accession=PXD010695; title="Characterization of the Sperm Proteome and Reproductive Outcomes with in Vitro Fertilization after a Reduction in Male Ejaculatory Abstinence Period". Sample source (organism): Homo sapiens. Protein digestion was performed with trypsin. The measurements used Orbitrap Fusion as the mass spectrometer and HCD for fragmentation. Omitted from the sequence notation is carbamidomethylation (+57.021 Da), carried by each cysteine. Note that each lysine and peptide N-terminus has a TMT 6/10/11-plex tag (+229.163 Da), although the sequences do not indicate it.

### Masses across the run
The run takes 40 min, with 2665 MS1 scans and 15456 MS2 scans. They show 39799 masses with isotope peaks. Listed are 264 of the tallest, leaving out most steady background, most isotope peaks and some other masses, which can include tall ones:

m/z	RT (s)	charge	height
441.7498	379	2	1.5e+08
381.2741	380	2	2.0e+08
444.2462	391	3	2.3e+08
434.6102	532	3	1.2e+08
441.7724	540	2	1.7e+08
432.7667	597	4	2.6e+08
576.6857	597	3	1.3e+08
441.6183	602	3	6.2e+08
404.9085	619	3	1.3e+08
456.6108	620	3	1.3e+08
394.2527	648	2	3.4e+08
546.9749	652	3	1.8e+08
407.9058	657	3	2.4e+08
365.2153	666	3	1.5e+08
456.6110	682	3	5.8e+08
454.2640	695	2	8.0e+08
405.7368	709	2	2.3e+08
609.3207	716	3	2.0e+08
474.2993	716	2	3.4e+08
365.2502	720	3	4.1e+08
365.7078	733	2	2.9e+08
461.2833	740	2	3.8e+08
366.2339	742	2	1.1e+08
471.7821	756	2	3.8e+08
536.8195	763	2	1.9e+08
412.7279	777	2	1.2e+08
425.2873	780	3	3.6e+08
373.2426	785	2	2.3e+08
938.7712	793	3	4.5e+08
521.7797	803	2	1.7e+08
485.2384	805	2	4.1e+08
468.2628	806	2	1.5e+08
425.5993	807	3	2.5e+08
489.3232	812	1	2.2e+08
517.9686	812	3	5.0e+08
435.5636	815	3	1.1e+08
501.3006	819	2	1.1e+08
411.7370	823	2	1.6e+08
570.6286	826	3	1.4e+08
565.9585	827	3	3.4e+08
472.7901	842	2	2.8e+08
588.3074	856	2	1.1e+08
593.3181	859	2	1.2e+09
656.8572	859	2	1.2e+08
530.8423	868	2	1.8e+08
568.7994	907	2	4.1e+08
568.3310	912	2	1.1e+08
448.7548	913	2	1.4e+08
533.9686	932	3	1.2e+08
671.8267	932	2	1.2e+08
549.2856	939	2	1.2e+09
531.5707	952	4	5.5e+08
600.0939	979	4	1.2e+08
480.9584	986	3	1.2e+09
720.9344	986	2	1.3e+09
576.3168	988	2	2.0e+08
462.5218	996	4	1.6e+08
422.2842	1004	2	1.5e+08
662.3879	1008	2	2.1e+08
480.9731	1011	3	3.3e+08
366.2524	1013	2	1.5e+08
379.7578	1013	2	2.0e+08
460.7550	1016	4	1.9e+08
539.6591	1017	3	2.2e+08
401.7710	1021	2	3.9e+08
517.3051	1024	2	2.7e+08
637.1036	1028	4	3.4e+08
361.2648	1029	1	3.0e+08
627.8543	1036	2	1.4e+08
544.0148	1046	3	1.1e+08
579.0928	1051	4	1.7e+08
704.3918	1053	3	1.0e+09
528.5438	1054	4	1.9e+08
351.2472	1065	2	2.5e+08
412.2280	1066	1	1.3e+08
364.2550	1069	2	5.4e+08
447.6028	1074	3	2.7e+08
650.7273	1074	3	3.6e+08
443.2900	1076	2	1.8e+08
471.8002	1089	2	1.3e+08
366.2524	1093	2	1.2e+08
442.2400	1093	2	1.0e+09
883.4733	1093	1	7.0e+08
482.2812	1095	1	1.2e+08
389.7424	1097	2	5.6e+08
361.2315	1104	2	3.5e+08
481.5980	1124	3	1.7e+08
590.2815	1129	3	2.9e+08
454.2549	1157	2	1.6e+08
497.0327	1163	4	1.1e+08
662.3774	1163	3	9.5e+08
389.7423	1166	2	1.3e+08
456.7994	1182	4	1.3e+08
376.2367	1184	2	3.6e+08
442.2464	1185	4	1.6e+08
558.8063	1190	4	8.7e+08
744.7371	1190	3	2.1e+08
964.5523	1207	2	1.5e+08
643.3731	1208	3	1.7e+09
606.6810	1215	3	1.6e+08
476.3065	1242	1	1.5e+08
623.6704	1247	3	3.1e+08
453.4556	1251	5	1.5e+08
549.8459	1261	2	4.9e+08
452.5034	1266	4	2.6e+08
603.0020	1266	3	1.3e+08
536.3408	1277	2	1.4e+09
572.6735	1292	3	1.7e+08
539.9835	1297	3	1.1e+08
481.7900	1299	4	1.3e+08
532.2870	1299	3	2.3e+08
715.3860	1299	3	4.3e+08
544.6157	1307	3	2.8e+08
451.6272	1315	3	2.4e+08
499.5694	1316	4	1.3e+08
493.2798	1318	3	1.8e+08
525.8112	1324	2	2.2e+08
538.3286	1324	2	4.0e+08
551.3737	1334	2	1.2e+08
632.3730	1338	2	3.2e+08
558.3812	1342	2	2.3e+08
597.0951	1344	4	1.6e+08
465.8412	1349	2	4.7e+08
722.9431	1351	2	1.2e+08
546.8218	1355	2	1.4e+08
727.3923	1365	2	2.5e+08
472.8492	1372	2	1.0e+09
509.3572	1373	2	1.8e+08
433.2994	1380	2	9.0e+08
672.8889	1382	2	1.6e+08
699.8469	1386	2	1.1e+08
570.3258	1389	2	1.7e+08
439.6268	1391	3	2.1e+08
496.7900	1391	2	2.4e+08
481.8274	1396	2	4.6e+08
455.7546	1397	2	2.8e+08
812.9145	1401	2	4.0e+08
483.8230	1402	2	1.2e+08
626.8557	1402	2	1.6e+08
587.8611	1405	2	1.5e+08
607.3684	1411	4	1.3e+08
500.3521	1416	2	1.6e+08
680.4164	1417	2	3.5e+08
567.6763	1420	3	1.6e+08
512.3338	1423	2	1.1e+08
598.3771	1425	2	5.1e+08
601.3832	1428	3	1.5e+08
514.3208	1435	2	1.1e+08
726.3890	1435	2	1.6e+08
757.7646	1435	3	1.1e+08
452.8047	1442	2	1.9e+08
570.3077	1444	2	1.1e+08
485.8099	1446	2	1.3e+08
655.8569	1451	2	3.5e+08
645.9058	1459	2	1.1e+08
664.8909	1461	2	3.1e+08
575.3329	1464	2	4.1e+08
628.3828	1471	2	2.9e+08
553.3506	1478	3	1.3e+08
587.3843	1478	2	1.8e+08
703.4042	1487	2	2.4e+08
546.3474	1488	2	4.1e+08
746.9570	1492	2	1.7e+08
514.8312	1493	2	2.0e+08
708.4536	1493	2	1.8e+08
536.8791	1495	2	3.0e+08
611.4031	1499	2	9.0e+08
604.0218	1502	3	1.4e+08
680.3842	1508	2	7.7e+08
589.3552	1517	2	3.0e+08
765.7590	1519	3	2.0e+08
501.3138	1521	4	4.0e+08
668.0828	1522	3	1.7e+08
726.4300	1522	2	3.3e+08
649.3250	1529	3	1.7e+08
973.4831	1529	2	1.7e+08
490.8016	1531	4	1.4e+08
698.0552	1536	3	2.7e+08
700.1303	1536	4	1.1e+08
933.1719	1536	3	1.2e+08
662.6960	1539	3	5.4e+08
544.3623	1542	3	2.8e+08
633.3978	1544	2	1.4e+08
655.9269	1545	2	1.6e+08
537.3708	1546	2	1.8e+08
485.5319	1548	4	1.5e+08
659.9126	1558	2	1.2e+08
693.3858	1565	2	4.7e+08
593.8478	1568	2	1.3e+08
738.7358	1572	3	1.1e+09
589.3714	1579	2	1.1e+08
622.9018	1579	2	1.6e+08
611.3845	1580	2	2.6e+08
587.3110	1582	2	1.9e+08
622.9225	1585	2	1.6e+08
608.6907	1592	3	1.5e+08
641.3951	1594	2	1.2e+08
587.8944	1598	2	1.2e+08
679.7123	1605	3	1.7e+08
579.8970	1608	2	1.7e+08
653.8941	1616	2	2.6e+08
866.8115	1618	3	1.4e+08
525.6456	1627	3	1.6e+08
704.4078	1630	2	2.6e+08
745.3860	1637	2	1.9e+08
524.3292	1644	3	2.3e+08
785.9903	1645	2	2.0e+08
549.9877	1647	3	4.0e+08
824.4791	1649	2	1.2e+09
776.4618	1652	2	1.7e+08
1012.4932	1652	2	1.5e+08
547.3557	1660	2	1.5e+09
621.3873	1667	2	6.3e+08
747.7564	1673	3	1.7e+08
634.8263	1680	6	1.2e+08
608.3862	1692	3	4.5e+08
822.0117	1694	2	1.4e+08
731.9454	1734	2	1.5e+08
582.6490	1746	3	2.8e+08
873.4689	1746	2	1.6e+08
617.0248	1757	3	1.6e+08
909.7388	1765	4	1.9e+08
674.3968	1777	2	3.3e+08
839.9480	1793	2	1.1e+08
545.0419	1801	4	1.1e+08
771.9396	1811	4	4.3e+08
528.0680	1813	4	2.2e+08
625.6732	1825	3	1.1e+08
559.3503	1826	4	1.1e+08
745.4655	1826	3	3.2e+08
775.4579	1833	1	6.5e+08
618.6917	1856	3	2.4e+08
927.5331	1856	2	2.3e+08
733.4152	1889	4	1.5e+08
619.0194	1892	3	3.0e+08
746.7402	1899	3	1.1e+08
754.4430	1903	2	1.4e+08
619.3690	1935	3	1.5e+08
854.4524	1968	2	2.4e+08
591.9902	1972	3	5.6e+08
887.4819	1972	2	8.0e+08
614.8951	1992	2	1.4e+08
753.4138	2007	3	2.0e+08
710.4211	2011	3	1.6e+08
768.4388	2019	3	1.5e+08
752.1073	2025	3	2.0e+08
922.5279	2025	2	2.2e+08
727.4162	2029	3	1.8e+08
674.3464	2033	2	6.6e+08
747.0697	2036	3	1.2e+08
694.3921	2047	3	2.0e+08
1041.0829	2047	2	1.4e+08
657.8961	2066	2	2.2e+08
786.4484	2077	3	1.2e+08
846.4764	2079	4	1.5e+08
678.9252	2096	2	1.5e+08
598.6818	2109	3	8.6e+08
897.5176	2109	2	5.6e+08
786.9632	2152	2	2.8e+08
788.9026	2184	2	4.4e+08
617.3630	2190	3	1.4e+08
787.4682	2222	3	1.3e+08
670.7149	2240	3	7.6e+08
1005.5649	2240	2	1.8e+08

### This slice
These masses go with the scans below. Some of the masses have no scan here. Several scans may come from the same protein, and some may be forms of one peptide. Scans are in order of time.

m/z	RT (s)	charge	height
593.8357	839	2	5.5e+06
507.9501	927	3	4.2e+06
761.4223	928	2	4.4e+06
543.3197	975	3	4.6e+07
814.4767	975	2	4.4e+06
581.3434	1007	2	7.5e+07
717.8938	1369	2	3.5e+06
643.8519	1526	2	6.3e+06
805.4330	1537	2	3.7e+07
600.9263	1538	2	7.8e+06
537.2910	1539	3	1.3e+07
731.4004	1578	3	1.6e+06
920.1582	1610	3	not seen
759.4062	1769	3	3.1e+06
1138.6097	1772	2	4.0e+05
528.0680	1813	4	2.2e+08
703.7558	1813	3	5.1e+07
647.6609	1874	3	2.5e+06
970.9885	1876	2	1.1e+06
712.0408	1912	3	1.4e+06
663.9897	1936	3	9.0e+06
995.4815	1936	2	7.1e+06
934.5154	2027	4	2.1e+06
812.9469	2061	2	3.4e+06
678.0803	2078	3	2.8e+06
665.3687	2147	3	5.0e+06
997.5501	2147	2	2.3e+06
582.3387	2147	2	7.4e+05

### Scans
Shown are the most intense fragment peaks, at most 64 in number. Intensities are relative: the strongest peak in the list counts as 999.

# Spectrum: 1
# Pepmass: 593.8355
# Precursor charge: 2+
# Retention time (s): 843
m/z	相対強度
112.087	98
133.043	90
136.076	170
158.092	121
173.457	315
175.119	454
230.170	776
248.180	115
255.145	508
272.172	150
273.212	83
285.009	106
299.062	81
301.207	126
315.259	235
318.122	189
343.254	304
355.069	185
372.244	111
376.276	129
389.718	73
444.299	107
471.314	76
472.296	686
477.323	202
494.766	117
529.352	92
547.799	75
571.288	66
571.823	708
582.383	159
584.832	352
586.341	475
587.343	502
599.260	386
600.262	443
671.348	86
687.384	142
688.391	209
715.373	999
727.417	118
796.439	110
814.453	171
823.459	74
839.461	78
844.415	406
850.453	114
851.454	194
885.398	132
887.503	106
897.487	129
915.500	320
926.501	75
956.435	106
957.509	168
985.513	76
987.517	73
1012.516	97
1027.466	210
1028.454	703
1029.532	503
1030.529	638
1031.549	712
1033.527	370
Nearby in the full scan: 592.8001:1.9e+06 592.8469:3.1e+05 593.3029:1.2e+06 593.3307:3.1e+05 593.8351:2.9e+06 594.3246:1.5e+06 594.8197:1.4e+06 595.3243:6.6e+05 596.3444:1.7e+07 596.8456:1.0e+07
Labelled peaks:
175.119 y1
272.172 y2
715.373 y7
844.415 y8
343.254 b1
472.296 b2
727.417 b5
814.453 b6
915.500 b7
158.092 y1-NH3
255.145 y2-NH3
796.439 b6-H2O
897.487 b7-H2O
315.259 a1
444.299 a2
887.503 a7
584.832 prec-H2O(2+)
112.087 imm R-NH3
230.170 cleaved tag
First choice: IEPGTSTPR, probability 99%
From: Ras-specific guanine nucleotide-releasing factor RalGPS2 (RALGPS2, Q86X27)
Likely also present: AAVDTYCR, 2+, precursor 592.80. Ions: b2 372.244, b3 471.314, b4 586.341, y4 599.260, b5 687.384, b6 850.453

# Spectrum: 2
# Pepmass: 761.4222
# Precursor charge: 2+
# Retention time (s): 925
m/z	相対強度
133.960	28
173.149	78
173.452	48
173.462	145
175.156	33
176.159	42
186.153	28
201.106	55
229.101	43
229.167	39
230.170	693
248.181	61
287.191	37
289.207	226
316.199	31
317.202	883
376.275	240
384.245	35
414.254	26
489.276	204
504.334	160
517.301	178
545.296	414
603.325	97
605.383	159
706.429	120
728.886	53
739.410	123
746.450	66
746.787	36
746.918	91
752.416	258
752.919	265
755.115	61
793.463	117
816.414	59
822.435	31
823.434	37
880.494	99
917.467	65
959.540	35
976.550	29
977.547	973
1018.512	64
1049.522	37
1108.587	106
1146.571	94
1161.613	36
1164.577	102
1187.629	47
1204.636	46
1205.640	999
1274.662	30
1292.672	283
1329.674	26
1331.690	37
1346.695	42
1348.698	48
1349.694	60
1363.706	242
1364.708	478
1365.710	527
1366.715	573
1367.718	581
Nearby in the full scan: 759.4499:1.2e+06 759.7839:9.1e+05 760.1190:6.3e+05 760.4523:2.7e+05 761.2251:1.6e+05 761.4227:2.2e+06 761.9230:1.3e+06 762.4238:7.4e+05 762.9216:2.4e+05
Labelled peaks:
376.275 y1
504.334 y2
605.383 y3
706.429 y4
793.463 y5
880.494 y6
977.547 y7
489.276 y7(2+)
1108.587 y8
1205.640 y9
603.325 y9(2+)
317.202 b1
414.254 b2
545.296 b3
816.414 b6
917.467 b7
1018.512 b8
1146.571 b9
959.540 y7-H2O
1187.629 y9-H2O
289.207 a1
517.301 a3
752.416 prec-H2O(2+)
201.106 PM-CO internal
229.101 PM internal
230.170 cleaved tag
752.919 prec-H2O(2+) isotope
First choice: SPMPSSTTQK, probability 99%
From: Sperm-associated antigen 8 (SPAG8, Q99932)

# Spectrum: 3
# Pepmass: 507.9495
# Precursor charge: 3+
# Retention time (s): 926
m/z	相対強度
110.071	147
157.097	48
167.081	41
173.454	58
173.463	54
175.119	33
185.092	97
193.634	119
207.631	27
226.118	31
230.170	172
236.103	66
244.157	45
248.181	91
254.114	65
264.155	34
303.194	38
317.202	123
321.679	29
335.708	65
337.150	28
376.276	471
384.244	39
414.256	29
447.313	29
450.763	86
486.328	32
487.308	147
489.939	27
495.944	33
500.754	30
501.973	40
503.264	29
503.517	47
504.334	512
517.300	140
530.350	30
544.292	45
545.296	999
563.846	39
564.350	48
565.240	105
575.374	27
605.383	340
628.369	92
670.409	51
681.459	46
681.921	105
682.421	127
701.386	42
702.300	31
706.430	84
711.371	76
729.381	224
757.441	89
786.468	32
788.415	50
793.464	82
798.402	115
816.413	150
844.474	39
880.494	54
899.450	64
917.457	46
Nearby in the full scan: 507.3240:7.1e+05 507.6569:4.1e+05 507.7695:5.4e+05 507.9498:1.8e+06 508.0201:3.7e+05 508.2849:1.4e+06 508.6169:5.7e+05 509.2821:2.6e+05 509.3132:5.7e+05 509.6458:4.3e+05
Same neutral mass as scan 2, at another charge and at about the same time. The peaks in common include scan 2's b6, b7, y1, y2, y3, y4, y5 and y6.
Labelled peaks:
376.276 y1
504.334 y2
605.383 y3
303.194 y3(2+)
706.430 y4
793.464 y5
880.494 y6
317.202 b1
414.256 b2
545.296 b3
729.381 b5
816.413 b6
917.457 b7
486.328 y2-H2O
487.308 y2-NH3
244.157 y2-NH3(2+)
711.371 b5-H2O
798.402 b6-H2O
899.450 b7-H2O
517.300 a3
701.386 a5
788.415 a6
157.097 PS-CO internal
167.081 PS-H2O internal
185.092 PS internal
230.170 cleaved tag
First choice: SPMPSSTTQK, probability 99%
From: Sperm-associated antigen 8 (SPAG8, Q99932)

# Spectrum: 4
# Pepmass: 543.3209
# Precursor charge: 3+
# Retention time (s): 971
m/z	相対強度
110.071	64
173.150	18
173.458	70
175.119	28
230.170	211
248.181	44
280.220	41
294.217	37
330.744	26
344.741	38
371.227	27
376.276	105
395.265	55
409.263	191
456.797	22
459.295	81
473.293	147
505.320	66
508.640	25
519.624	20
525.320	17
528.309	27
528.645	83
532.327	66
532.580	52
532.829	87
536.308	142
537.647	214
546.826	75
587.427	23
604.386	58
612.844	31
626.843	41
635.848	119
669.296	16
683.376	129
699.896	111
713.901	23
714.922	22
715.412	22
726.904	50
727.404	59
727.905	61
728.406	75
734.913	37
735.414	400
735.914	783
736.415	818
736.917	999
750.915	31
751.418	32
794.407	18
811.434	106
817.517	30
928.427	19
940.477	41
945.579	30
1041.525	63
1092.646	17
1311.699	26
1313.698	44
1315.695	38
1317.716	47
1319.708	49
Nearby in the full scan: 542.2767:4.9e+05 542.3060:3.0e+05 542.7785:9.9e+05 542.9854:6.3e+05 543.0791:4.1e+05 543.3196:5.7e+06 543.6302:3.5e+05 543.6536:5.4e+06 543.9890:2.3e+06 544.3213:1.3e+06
Labelled peaks:
376.276 y1
536.308 y2
683.376 y3
811.434 y4
940.477 y5
1041.525 y6
587.427 b1
294.217 b1(2+)
344.741 b2(2+)
817.517 b3
409.263 b3(2+)
945.579 b4
473.293 b4(2+)
1092.646 b5
546.826 b5(2+)
626.843 b6(2+)
794.407 y4-NH3
537.647 prec-NH3(3+)
230.170 cleaved tag
First choice: KTEQFCK, probability 99%
From: Carnitine O-palmitoyltransferase 2, mitochondrial (CPT2, P23786)

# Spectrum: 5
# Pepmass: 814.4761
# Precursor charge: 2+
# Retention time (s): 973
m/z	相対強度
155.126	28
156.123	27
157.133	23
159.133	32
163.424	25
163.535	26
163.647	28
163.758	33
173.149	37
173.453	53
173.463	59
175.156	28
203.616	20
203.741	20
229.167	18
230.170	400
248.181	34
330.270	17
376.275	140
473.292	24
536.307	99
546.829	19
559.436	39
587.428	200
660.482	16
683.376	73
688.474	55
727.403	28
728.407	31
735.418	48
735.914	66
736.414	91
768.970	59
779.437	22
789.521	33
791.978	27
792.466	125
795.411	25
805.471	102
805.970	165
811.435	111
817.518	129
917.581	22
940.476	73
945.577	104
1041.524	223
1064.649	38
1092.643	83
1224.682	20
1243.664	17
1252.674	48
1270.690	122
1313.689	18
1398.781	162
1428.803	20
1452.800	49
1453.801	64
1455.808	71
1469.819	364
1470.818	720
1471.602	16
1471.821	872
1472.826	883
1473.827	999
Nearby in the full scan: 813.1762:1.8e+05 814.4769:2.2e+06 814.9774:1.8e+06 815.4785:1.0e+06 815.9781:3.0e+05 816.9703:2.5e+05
The same neutral mass as scan 4, at another charge and at about the same time. Shared peaks include scan 4's b5, b5(2+), y1, y2, y3, y4, y5 and y6.
Labelled peaks:
376.275 y1
536.307 y2
683.376 y3
811.435 y4
940.476 y5
1041.524 y6
587.428 b1
688.474 b2
817.518 b3
945.577 b4
473.292 b4(2+)
1092.643 b5
546.829 b5(2+)
1252.674 b6
559.436 a1
660.482 a2
789.521 a3
917.581 a4
1064.649 a5
1224.682 a6
805.471 prec-H2O(2+)
805.970 prec-NH3(2+)
230.170 cleaved tag
First choice: KTEQFCK, probability 99%
From: Carnitine O-palmitoyltransferase 2, mitochondrial (CPT2, P23786)

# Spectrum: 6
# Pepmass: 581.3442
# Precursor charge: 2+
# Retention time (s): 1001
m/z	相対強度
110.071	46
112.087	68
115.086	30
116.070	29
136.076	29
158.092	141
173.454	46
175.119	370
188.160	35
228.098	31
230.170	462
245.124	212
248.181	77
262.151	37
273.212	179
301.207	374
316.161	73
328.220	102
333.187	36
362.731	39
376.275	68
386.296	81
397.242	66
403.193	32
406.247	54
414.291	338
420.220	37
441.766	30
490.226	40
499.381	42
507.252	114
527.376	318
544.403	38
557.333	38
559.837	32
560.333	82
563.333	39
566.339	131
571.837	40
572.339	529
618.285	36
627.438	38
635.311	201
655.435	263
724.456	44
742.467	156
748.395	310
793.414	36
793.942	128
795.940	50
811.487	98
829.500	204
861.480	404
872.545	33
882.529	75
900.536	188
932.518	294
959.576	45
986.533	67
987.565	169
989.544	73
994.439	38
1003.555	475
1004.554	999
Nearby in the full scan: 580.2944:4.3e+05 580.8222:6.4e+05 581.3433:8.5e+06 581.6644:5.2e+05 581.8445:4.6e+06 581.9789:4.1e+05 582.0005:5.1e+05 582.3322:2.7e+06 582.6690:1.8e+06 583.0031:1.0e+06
Labelled peaks:
175.119 y1
262.151 y2
333.187 y3
420.220 y4
507.252 y5
635.311 y6
748.395 y7
861.480 y8
301.207 b1
414.291 b2
527.376 b3
655.435 b4
742.467 b5
829.500 b6
900.536 b7
987.565 b8
158.092 y1-NH3
245.124 y2-NH3
316.161 y3-NH3
403.193 y4-NH3
490.226 y5-NH3
618.285 y6-NH3
724.456 b5-H2O
811.487 b6-H2O
882.529 b7-H2O
273.212 a1
386.296 a2
499.381 a3
627.438 a4
872.545 a7
959.576 a8
572.339 prec-H2O(2+)
112.087 imm R-NH3
230.170 cleaved tag
First choice: ALLQSSASR, probability 99%
From: Proliferation-associated protein 2G4 (PA2G4, Q9UQ80)

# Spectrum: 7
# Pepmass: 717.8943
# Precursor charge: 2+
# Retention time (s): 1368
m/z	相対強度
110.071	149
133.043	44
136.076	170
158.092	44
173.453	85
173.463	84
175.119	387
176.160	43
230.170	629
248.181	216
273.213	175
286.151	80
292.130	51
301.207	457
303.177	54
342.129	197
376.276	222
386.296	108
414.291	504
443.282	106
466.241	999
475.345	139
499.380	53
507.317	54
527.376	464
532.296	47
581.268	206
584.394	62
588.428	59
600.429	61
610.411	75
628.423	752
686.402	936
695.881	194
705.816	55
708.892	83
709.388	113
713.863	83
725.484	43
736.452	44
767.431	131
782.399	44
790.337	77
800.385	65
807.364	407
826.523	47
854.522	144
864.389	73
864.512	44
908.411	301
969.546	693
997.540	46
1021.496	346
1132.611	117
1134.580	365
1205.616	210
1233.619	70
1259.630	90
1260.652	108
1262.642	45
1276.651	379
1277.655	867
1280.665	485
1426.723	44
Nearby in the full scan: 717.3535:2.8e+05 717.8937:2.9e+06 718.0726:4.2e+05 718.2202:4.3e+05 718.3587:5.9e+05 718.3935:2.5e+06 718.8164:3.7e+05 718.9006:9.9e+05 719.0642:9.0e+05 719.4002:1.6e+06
Labelled peaks:
175.119 y1
303.177 y2
466.241 y3
581.268 y4
807.364 y6
908.411 y7
1021.496 y8
1134.580 y9
301.207 b1
414.291 b2
527.376 b3
628.423 b4
854.522 b6
969.546 b7
1132.611 b8
158.092 y1-NH3
286.151 y2-NH3
790.337 y6-NH3
610.411 b4-H2O
273.213 a1
386.296 a2
499.380 a3
600.429 a4
826.523 a6
708.892 prec-H2O(2+)
292.130 YQ internal
342.129 PED internal
136.076 imm Y
230.170 cleaved tag
709.388 prec-H2O(2+) isotope
First choice: ALLTPEDYQR, probability 99%
From: RanBP-type and C3HC4-type zinc finger-containing protein 1 (RBCK1, Q9BYM8)

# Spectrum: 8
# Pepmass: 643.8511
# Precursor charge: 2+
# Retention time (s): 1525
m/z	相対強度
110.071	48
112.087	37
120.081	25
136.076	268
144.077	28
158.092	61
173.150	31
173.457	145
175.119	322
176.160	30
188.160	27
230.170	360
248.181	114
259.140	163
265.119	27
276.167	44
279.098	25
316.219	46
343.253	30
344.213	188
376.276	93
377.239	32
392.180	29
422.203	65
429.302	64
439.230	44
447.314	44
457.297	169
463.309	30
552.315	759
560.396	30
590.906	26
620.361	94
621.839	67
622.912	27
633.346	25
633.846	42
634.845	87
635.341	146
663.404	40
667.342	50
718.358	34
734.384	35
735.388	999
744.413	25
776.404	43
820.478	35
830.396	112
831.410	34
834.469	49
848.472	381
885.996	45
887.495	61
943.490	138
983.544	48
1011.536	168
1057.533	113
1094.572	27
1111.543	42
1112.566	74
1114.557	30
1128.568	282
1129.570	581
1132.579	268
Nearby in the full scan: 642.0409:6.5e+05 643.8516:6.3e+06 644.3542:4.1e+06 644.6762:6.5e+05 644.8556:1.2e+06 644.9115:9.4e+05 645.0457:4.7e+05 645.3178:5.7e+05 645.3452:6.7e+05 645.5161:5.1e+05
Labelled peaks:
175.119 y1
276.167 y2
439.230 y3
552.315 y4
667.342 y5
943.490 y7
344.213 b1
457.297 b2
620.361 b3
735.388 b4
848.472 b5
1011.536 b6
158.092 y1-NH3
259.140 y2-NH3
422.203 y3-NH3
718.358 b4-NH3
1094.572 b7-H2O
316.219 a1
429.302 a2
820.478 a5
983.544 a6
634.845 prec-H2O(2+)
635.341 prec-NH3(2+)
265.119 YT internal
279.098 YD internal
392.180 LYD internal
112.087 imm R-NH3
136.076 imm Y
230.170 cleaved tag
First choice: NLYDLYTR, probability 99%
From: Exocyst complex component 5 (EXOC5, O00471)

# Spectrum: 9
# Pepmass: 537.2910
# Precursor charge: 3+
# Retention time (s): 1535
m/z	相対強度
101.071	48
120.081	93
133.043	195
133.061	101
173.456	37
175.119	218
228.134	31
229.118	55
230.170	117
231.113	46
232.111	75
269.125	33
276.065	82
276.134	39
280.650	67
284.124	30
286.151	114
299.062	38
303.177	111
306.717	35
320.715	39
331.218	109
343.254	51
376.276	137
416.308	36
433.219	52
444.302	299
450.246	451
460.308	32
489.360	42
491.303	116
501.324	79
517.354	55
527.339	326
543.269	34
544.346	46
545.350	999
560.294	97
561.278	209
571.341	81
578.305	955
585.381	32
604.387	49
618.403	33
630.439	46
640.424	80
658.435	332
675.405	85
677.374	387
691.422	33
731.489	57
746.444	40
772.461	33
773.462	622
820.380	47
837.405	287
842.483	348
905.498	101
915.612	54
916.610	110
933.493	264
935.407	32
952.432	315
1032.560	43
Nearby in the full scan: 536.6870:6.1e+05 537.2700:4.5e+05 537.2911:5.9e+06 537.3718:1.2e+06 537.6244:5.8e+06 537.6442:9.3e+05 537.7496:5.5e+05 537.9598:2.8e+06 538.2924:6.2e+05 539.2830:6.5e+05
Labelled peaks:
175.119 y1
303.177 y2
450.246 y3
578.305 y4
677.374 y5
837.405 y6
952.432 y7
331.218 b1
444.302 b2
545.350 b3
658.435 b4
773.462 b5
933.493 b6
1032.560 b7
286.151 y2-NH3
433.219 y3-NH3
560.294 y4-H2O
561.278 y4-NH3
820.380 y6-NH3
935.407 y7-NH3
527.339 b3-H2O
640.424 b4-H2O
416.308 a2
517.354 a3
630.439 a4
905.498 a6
228.134 VQ internal
229.118 ID internal
276.065 DC internal
276.134 QF internal
101.071 imm Q
120.081 imm F
133.043 imm C(cam)
230.170 cleaved tag
First choice: TLTIDCVQFQR, probability 99%
From: Carnitine O-palmitoyltransferase 2, mitochondrial (CPT2, P23786)

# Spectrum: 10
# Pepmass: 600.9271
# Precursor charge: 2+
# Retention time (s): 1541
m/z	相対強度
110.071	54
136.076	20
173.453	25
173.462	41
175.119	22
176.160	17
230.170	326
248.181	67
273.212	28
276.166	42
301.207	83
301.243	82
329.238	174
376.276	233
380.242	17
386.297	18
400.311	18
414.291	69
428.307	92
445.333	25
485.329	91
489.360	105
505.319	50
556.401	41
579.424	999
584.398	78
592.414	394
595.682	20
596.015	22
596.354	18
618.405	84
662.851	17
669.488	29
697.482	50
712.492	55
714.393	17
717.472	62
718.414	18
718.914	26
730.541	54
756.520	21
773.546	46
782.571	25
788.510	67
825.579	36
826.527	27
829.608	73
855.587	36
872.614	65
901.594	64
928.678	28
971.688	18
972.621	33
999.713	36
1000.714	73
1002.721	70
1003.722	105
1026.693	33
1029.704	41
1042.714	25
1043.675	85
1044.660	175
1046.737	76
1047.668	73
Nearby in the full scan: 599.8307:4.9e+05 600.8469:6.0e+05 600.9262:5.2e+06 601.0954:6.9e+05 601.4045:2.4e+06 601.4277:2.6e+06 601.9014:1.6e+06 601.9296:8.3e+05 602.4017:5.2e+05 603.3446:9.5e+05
Labelled peaks: -
First choice: unidentified
A peptide near this m/z would explain some peaks: ALAVLEK, 2+, precursor 601.40. Ions: y1 376.276, b2 414.291, b3 485.329, y2 505.319, b4 584.398, y3 618.405, b5 697.482, y4 717.472, y5 788.510, b6 826.527, y6 901.594

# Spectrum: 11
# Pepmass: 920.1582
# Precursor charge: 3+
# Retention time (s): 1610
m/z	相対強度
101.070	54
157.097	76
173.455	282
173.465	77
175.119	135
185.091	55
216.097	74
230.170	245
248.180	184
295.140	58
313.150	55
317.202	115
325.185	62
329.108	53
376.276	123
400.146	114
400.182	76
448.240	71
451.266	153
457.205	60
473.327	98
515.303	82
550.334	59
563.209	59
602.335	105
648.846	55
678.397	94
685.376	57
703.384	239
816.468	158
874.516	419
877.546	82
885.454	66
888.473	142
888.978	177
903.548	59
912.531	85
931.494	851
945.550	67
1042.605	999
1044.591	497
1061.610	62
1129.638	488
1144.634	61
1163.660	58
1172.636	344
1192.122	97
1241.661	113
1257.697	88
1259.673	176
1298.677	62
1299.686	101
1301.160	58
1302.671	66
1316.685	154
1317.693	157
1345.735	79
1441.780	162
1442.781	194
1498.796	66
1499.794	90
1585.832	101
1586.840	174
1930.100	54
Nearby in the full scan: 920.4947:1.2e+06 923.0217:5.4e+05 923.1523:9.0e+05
Labelled peaks:
175.119 y1
451.266 y3
550.334 y4
678.397 y5
874.516 y7
945.550 y8
1042.605 y9
1129.638 y10
1257.697 y11
1441.780 y13
1498.796 y14
1585.832 y15
317.202 b1
515.303 b3
602.335 b4
703.384 b5
816.468 b6
931.494 b7
1172.636 b9
1259.673 b10
1316.685 b11
685.376 b5-H2O
1241.661 b10-H2O
1298.677 b11-H2O
157.097 PS-CO internal
185.091 PS internal
216.097 QS internal
295.140 PSQ-H2O internal
313.150 PSQ internal
325.185 PVQ internal
400.182 PSQS internal
101.070 imm Q
230.170 cleaved tag
1299.686 b11-H2O isotope
1317.693 b11 isotope
1442.781 y13 isotope
1499.794 y14 isotope
1586.840 y15 isotope
First choice: SPTSTIDLQSGPSQSPAPVQVYIR with an M+1 precursor, probability 99%
From: Spermatogenesis-associated protein 31H1 (SPATA31H1, Q68DN1)

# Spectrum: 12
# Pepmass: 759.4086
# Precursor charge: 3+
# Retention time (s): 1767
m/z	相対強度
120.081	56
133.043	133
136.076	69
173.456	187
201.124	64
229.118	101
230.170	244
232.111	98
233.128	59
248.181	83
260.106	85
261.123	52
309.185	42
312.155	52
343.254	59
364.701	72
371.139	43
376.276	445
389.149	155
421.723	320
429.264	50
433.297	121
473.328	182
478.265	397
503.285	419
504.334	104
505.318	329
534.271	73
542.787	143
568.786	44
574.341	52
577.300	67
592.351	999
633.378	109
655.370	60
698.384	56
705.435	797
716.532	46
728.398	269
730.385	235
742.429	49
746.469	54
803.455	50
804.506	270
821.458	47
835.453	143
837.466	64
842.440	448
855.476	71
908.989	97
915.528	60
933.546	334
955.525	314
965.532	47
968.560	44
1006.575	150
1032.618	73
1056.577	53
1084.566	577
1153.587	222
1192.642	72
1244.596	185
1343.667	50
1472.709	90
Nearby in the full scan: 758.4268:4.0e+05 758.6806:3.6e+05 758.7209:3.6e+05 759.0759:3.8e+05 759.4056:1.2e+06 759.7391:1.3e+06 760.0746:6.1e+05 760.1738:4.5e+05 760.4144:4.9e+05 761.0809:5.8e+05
Labelled peaks:
376.276 y1
505.318 y2
592.351 y3
705.435 y4
804.506 y5
933.546 y6
1032.618 y7
1192.642 y8
343.254 b1
503.285 b2
728.398 b4
842.440 b5
955.525 b6
1084.566 b7
1244.596 b8
1343.667 b9
1472.709 b10
574.341 y3-H2O
915.528 y6-H2O
1056.577 a7
201.124 IS internal
229.118 VE internal
232.111 CV-CO internal
260.106 CV internal
371.139 ECV-H2O internal
389.149 ECV internal
133.043 imm C(cam)
230.170 cleaved tag
First choice: LCPQNLECVEVISEK, probability 99%
From: Spermatogenesis-associated protein 31H1 (SPATA31H1, Q68DN1)

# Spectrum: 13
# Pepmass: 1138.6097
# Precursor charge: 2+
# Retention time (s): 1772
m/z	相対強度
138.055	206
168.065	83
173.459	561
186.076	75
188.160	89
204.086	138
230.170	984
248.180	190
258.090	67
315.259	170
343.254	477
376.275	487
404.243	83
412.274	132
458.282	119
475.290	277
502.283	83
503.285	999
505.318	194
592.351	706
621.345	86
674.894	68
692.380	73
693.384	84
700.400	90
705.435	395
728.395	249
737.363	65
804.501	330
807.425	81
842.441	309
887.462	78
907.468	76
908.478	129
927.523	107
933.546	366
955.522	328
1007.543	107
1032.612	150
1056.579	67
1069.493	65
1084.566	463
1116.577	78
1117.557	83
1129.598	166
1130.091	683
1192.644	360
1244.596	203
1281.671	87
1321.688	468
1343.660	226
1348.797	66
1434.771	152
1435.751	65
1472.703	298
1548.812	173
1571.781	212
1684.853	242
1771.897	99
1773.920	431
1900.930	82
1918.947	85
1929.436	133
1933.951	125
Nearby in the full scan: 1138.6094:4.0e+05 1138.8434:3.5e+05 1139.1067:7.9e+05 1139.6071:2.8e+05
Same neutral mass as scan 12, at another charge and at about the same time. Recurring here: that scan's y1, y2, y3, y4, y5, y6, y7 and y8.
Labelled peaks:
376.275 y1
505.318 y2
592.351 y3
705.435 y4
804.501 y5
933.546 y6
1032.612 y7
1192.644 y8
1321.688 y9
1434.771 y10
1548.812 y11
1773.920 y13
887.462 y13(2+)
1933.951 y14
343.254 b1
503.285 b2
728.395 b4
842.441 b5
955.522 b6
1084.566 b7
1244.596 b8
1343.660 b9
1472.703 b10
1571.781 b11
1684.853 b12
1771.897 b13
1900.930 b14
315.259 a1
475.290 a2
700.400 a4
927.523 a6
1129.598 prec-H2O(2+)
1130.091 prec-NH3(2+)
258.090 CP internal
230.170 cleaved tag
First choice: LCPQNLECVEVISEK, probability 99%
From: Spermatogenesis-associated protein 31H1 (SPATA31H1, Q68DN1)

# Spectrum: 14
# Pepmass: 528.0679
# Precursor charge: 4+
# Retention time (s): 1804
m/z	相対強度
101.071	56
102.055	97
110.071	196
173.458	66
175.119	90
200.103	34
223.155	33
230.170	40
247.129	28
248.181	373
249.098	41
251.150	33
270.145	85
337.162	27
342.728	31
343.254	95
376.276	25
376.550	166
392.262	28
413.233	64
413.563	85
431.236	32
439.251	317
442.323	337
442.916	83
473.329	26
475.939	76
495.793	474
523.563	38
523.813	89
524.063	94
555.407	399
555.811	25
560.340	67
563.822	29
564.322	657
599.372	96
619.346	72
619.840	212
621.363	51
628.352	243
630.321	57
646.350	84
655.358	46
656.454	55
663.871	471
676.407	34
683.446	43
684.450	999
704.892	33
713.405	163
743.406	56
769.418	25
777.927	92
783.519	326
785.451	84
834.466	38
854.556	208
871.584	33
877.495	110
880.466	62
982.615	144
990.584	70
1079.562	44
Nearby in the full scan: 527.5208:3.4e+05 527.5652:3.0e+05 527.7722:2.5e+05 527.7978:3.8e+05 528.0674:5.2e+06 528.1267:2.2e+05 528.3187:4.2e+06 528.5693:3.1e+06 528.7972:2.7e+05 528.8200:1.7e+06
Labelled peaks: -
First choice: unidentified

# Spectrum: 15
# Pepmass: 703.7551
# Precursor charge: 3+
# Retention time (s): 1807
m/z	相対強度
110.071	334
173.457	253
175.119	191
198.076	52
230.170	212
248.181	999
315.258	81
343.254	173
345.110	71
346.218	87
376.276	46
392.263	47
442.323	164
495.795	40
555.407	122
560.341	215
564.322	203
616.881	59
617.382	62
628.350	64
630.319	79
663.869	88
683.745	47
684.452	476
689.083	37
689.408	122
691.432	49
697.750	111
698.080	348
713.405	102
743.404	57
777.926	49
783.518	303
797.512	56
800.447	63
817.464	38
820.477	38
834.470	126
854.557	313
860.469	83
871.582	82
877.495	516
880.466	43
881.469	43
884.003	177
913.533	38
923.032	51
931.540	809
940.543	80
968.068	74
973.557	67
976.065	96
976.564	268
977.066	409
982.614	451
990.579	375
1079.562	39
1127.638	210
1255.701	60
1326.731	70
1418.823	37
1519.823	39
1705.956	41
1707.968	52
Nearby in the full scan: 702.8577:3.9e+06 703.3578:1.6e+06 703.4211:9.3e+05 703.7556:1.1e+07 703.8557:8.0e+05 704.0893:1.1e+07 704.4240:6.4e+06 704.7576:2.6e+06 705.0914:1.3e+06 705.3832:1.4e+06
Labelled peaks: -
First choice: unassigned

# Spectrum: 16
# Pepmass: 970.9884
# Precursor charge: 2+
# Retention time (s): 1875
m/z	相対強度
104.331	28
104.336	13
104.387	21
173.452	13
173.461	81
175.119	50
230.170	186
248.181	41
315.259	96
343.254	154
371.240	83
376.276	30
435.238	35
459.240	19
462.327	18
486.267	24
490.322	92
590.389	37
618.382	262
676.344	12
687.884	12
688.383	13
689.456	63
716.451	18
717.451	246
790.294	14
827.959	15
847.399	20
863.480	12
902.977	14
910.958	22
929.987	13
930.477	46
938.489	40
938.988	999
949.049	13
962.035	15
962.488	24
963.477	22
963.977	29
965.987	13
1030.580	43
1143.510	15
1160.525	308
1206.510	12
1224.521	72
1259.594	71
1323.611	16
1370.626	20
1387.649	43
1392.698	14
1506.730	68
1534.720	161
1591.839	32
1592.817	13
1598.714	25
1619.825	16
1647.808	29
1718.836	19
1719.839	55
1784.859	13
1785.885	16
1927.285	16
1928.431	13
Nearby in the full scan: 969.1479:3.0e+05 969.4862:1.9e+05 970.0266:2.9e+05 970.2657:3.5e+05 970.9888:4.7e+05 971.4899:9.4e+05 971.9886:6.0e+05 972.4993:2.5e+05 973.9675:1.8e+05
Labelled peaks:
175.119 y1
435.238 y3
1224.521 y10
1598.714 y13
343.254 b1
490.322 b2
618.382 b3
717.451 b4
1030.580 b7
1506.730 b11
1619.825 b12
371.240 y3-CH4SO
486.267 y4-CH4SO
847.399 y7-CH4SO
1160.525 y10-CH4SO
1206.510 y10-H2O
1259.594 y11-CH4SO
1387.649 y12-CH4SO
1534.720 y13-CH4SO
315.259 a1
462.327 a2
590.389 a3
689.456 a4
938.988 prec-CH4SO(2+)
230.170 cleaved tag
First choice: IFQVPSEMTEDIM(ox)R, probability 99%
From: Spermatogenesis-associated protein 19, mitochondrial (SPATA19, Q7Z5L4)

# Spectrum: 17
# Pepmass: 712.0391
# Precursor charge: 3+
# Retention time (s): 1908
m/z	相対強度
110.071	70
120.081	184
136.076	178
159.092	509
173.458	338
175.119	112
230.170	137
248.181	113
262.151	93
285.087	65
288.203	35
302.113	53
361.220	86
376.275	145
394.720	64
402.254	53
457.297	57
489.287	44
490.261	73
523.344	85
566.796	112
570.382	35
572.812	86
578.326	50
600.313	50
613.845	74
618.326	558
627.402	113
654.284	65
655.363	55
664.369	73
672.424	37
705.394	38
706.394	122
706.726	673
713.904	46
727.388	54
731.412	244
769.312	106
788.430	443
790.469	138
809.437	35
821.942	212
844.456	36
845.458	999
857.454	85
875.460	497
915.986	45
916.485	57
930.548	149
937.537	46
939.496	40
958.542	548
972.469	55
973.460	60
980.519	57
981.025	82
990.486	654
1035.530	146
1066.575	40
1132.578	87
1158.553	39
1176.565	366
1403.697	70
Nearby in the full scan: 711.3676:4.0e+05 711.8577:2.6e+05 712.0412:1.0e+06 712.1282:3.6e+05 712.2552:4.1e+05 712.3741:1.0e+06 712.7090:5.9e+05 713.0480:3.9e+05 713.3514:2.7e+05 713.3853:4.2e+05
Labelled peaks:
175.119 y1
262.151 y2
361.220 y3
490.261 y4
394.720 y7(2+)
875.460 y8
990.486 y9
1176.565 y10
402.254 b2
489.287 b3
618.326 b4
731.412 b5
788.430 b6
845.458 b7
958.542 b8
1403.697 b12
857.454 y8-H2O
972.469 y9-H2O
973.460 y9-NH3
1158.553 y10-H2O
600.313 b4-H2O
930.548 a8
302.113 WD internal
159.092 imm W
230.170 cleaved tag
First choice: TASELGGLWDSGIQEVSR, probability 98%
From: Spermatogenesis-associated protein 31H1 (SPATA31H1, Q68DN1)

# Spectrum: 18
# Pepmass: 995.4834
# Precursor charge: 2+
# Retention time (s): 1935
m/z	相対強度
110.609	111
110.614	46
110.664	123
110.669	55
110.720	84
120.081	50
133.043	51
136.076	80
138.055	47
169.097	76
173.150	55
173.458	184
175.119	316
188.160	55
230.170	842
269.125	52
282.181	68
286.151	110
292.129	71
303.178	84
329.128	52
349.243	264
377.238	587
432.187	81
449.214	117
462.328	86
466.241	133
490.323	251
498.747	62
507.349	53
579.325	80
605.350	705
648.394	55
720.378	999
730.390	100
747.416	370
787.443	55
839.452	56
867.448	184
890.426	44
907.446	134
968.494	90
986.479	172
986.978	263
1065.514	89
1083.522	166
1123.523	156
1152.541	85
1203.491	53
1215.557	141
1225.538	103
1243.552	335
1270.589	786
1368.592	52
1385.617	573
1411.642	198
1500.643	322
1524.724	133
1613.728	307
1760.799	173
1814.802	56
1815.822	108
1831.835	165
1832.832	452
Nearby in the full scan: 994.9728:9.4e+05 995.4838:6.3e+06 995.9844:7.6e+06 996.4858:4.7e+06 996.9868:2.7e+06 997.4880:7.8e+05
Labelled peaks:
175.119 y1
303.178 y2
466.241 y3
579.325 y4
747.416 y6
907.446 y7
1123.523 y9
1270.589 y10
1385.617 y11
1500.643 y12
1613.728 y13
377.238 b1
490.323 b2
605.350 b3
720.378 b4
867.448 b5
1083.522 b7
1243.552 b8
1411.642 b10
1524.724 b11
286.151 y2-NH3
449.214 y3-NH3
730.390 y6-NH3
890.426 y7-NH3
1368.592 y11-NH3
1065.514 b7-H2O
1225.538 b8-H2O
349.243 a1
462.328 a2
839.452 a5
1215.557 a8
986.479 prec-H2O(2+)
986.978 prec-NH3(2+)
169.097 PA internal
282.181 PAL internal
292.129 YQ internal
329.128 CPA internal
120.081 imm F
133.043 imm C(cam)
136.076 imm Y
230.170 cleaved tag
First choice: FLDDFESCPALYQR, probability 99%
From: Gamma-glutamylaminecyclotransferase (GGACT, Q9BVM4)

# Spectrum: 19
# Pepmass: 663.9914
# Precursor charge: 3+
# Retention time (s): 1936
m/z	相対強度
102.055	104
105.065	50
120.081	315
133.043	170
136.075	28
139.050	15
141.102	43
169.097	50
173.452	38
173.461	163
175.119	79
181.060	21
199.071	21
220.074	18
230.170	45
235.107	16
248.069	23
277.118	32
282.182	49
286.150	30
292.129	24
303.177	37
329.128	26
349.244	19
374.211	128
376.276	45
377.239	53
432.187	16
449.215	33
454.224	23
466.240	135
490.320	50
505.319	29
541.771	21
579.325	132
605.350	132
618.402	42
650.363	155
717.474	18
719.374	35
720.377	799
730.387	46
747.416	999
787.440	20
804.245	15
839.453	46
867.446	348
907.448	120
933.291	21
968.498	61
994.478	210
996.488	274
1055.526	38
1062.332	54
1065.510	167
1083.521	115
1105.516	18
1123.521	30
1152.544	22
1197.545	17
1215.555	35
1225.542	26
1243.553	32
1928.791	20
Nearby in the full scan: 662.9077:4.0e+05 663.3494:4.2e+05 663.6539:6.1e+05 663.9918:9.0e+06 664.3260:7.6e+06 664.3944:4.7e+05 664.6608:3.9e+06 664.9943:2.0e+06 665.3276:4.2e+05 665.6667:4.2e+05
Same neutral mass as scan 18, at another charge and at about the same time. Shared peaks include scan 18's b8, y1, y2, y3, y4, y6, y7 and y9.
Labelled peaks:
175.119 y1
303.177 y2
466.240 y3
579.325 y4
650.363 y5
747.416 y6
374.211 y6(2+)
907.448 y7
454.224 y7(2+)
994.478 y8
1123.521 y9
377.239 b1
490.320 b2
605.350 b3
720.377 b4
867.446 b5
996.488 b6
1083.521 b7
1243.553 b8
286.150 y2-NH3
449.215 y3-NH3
730.387 y6-NH3
1105.516 y9-H2O
1065.510 b7-H2O
1225.542 b8-H2O
349.244 a1
839.453 a5
968.498 a6
1055.526 a7
1215.555 a8
141.102 PA-CO internal
169.097 PA internal
220.074 SC-CO internal
248.069 SC internal
277.118 FE internal
282.182 PAL internal
292.129 YQ internal
329.128 CPA internal
102.055 imm E
120.081 imm F
133.043 imm C(cam)
136.075 imm Y
230.170 cleaved tag
First choice: FLDDFESCPALYQR, probability 99%
From: Gamma-glutamylaminecyclotransferase (GGACT, Q9BVM4)

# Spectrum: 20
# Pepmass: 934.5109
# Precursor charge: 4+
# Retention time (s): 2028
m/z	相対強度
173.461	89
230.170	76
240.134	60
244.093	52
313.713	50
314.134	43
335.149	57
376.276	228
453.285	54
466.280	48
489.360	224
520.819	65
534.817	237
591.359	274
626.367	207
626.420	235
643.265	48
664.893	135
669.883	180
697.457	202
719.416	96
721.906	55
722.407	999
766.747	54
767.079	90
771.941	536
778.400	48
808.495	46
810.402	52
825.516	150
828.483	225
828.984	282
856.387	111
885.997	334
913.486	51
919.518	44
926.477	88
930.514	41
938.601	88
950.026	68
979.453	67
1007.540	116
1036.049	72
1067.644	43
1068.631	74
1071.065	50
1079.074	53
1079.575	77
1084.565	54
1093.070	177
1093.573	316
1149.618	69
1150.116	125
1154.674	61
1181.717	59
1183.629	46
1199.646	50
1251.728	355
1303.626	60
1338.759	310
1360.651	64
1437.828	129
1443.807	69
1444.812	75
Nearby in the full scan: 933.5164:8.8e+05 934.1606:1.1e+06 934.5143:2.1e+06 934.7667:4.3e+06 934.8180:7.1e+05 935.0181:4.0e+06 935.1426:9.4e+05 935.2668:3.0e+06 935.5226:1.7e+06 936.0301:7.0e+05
Labelled peaks:
376.276 y1
489.360 y2
626.420 y3
313.713 y3(2+)
697.457 y4
825.516 y5
938.601 y6
1067.644 y7
1154.674 y8
1251.728 y9
626.367 y9(2+)
1338.759 y10
669.883 y10(2+)
1437.828 y11
719.416 y11(2+)
453.285 b4(2+)
1068.631 b5
534.817 b5(2+)
1181.717 b6
591.359 b6(2+)
664.893 b7(2+)
1443.807 b8
722.407 b8(2+)
771.941 b9(2+)
828.483 b10(2+)
885.997 b11(2+)
950.026 b12(2+)
1007.540 b13(2+)
1036.049 b14(2+)
1093.070 b15(2+)
1149.618 b16(2+)
808.495 y5-NH3
1084.565 b15-NH3(2+)
244.093 DQ internal
314.134 PSE internal
230.170 cleaved tag
828.984 b10(2+) isotope
1093.573 b15(2+) isotope
1150.116 b16(2+) isotope
1444.812 b8 isotope
First choice: KGNFYIFDVLDQDGNIVSPSEIQAHLK, probability 99%
From: Carnitine O-palmitoyltransferase 2, mitochondrial (CPT2, P23786)

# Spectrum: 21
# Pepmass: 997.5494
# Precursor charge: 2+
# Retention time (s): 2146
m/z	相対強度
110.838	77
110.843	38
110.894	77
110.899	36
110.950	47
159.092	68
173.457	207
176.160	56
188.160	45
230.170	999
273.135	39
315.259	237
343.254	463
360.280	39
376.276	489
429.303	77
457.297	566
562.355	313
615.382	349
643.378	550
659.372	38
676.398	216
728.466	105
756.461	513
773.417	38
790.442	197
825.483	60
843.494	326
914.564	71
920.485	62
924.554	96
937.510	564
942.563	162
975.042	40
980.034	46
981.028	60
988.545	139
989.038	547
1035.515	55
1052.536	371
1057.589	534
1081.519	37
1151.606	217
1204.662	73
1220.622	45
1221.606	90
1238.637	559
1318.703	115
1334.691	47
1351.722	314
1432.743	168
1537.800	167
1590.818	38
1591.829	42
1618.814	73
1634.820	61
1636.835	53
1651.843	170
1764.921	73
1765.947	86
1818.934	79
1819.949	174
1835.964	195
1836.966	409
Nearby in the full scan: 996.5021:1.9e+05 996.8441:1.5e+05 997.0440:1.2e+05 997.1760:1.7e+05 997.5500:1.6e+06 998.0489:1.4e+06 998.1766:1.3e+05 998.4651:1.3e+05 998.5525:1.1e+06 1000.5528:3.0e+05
Labelled peaks:
376.276 y1
562.355 y2
676.398 y3
790.442 y4
937.510 y5
1052.536 y6
1151.606 y7
1238.637 y8
1351.722 y9
1537.800 y10
1651.843 y11
343.254 b1
457.297 b2
643.378 b3
756.461 b4
843.494 b5
942.563 b6
1057.589 b7
1204.662 b8
1318.703 b9
1432.743 b10
1618.814 b11
659.372 y3-NH3
773.417 y4-NH3
920.485 y5-NH3
1035.515 y6-NH3
1220.622 y8-H2O
1221.606 y8-NH3
1334.691 y9-NH3
1634.820 y11-NH3
825.483 b5-H2O
924.554 b6-H2O
315.259 a1
429.303 a2
615.382 a3
728.466 a4
914.564 a6
1590.818 a11
988.545 prec-H2O(2+)
989.038 prec-NH3(2+)
159.092 imm W
230.170 cleaved tag
1591.829 a11 isotope
First choice: LNWLSVDFNNWK, probability 99%
From: Prostaglandin E synthase 3 (PTGES3, Q15185)

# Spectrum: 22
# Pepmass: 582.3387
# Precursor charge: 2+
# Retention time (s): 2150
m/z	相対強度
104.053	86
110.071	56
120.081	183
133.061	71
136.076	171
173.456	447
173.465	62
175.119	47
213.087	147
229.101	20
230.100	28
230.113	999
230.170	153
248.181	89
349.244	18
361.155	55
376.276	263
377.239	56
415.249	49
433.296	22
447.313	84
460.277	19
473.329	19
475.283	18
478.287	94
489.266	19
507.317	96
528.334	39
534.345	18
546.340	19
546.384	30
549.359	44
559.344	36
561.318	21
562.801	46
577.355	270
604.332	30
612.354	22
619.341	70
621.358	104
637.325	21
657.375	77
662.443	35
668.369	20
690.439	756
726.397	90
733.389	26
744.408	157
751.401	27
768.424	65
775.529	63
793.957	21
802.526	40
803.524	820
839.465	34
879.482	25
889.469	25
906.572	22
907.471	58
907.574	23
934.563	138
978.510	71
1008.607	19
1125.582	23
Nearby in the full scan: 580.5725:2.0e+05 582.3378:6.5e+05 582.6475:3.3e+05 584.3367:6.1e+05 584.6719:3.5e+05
Labelled peaks:
133.061 y1
230.113 y2
361.155 y3
377.239 b1
478.287 b2
577.355 b3
690.439 b4
803.524 b5
934.563 b6
213.087 y2-NH3
460.277 b2-H2O
559.344 b3-H2O
349.244 a1
549.359 a3
662.443 a4
775.529 a5
906.572 a6
229.101 MP internal
104.053 imm M
120.081 imm F
230.170 cleaved tag
907.574 a6 isotope
First choice: FTVLLMPN, probability 99%
From: Proliferation-associated protein 2G4 (PA2G4, Q9UQ80)

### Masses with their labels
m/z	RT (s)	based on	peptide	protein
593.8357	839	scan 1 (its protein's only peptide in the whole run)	IEPGTSTPR	RALGPS2 (rests on one peptide)
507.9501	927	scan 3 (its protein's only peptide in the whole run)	SPMPSSTTQK	SPAG8 (rests on one peptide)
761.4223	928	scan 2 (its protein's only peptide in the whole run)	SPMPSSTTQK	SPAG8 (rests on one peptide)
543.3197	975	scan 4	KTEQFCK	CPT2
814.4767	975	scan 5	KTEQFCK	CPT2
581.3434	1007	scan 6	ALLQSSASR	PA2G4
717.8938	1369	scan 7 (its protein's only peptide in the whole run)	ALLTPEDYQR	RBCK1 (rests on one peptide)
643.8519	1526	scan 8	NLYDLYTR	EXOC5
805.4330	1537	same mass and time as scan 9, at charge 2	TLTIDCVQFQR	CPT2
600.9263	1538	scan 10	unlabelled	-
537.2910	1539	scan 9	TLTIDCVQFQR	CPT2
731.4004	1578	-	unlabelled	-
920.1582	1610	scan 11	SPTSTIDLQSGPSQSPAPVQVYIR with an M+1 precursor	SPATA31H1
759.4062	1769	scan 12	LCPQNLECVEVISEK	SPATA31H1
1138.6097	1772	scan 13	LCPQNLECVEVISEK	SPATA31H1
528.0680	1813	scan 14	unlabelled	-
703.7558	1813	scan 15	unlabelled	-
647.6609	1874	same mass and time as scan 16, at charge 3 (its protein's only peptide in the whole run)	IFQVPSEMTEDIM(ox)R	SPATA19 (rests on one peptide)
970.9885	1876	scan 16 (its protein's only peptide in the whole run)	IFQVPSEMTEDIM(ox)R	SPATA19 (rests on one peptide)
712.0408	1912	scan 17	TASELGGLWDSGIQEVSR	SPATA31H1
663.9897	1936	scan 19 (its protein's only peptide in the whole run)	FLDDFESCPALYQR	GGACT (rests on one peptide)
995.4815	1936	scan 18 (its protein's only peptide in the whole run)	FLDDFESCPALYQR	GGACT (rests on one peptide)
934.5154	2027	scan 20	KGNFYIFDVLDQDGNIVSPSEIQAHLK	CPT2
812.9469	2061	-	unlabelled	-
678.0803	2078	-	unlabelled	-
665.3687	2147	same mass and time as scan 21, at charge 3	LNWLSVDFNNWK	PTGES3
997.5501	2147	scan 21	LNWLSVDFNNWK	PTGES3
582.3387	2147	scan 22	FTVLLMPN	PA2G4

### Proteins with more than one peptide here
- Scans 4, 5, 9 and 20: 3 peptides of Carnitine O-palmitoyltransferase 2, mitochondrial (CPT2, P23786). These scans cover residues 79-85, 248-274 and 440-450 of its 658 residues.
- Scans 6 and 22: 2 peptides of Proliferation-associated protein 2G4 (PA2G4, Q9UQ80). These scans cover residues 321-328 and 356-364 of its 394 residues.
- Scans 11, 12, 13 and 17: 3 peptides of Spermatogenesis-associated protein 31H1 (SPATA31H1, Q68DN1). These scans cover residues 311-325, 746-763 and 1210-1233 of its 1984 residues.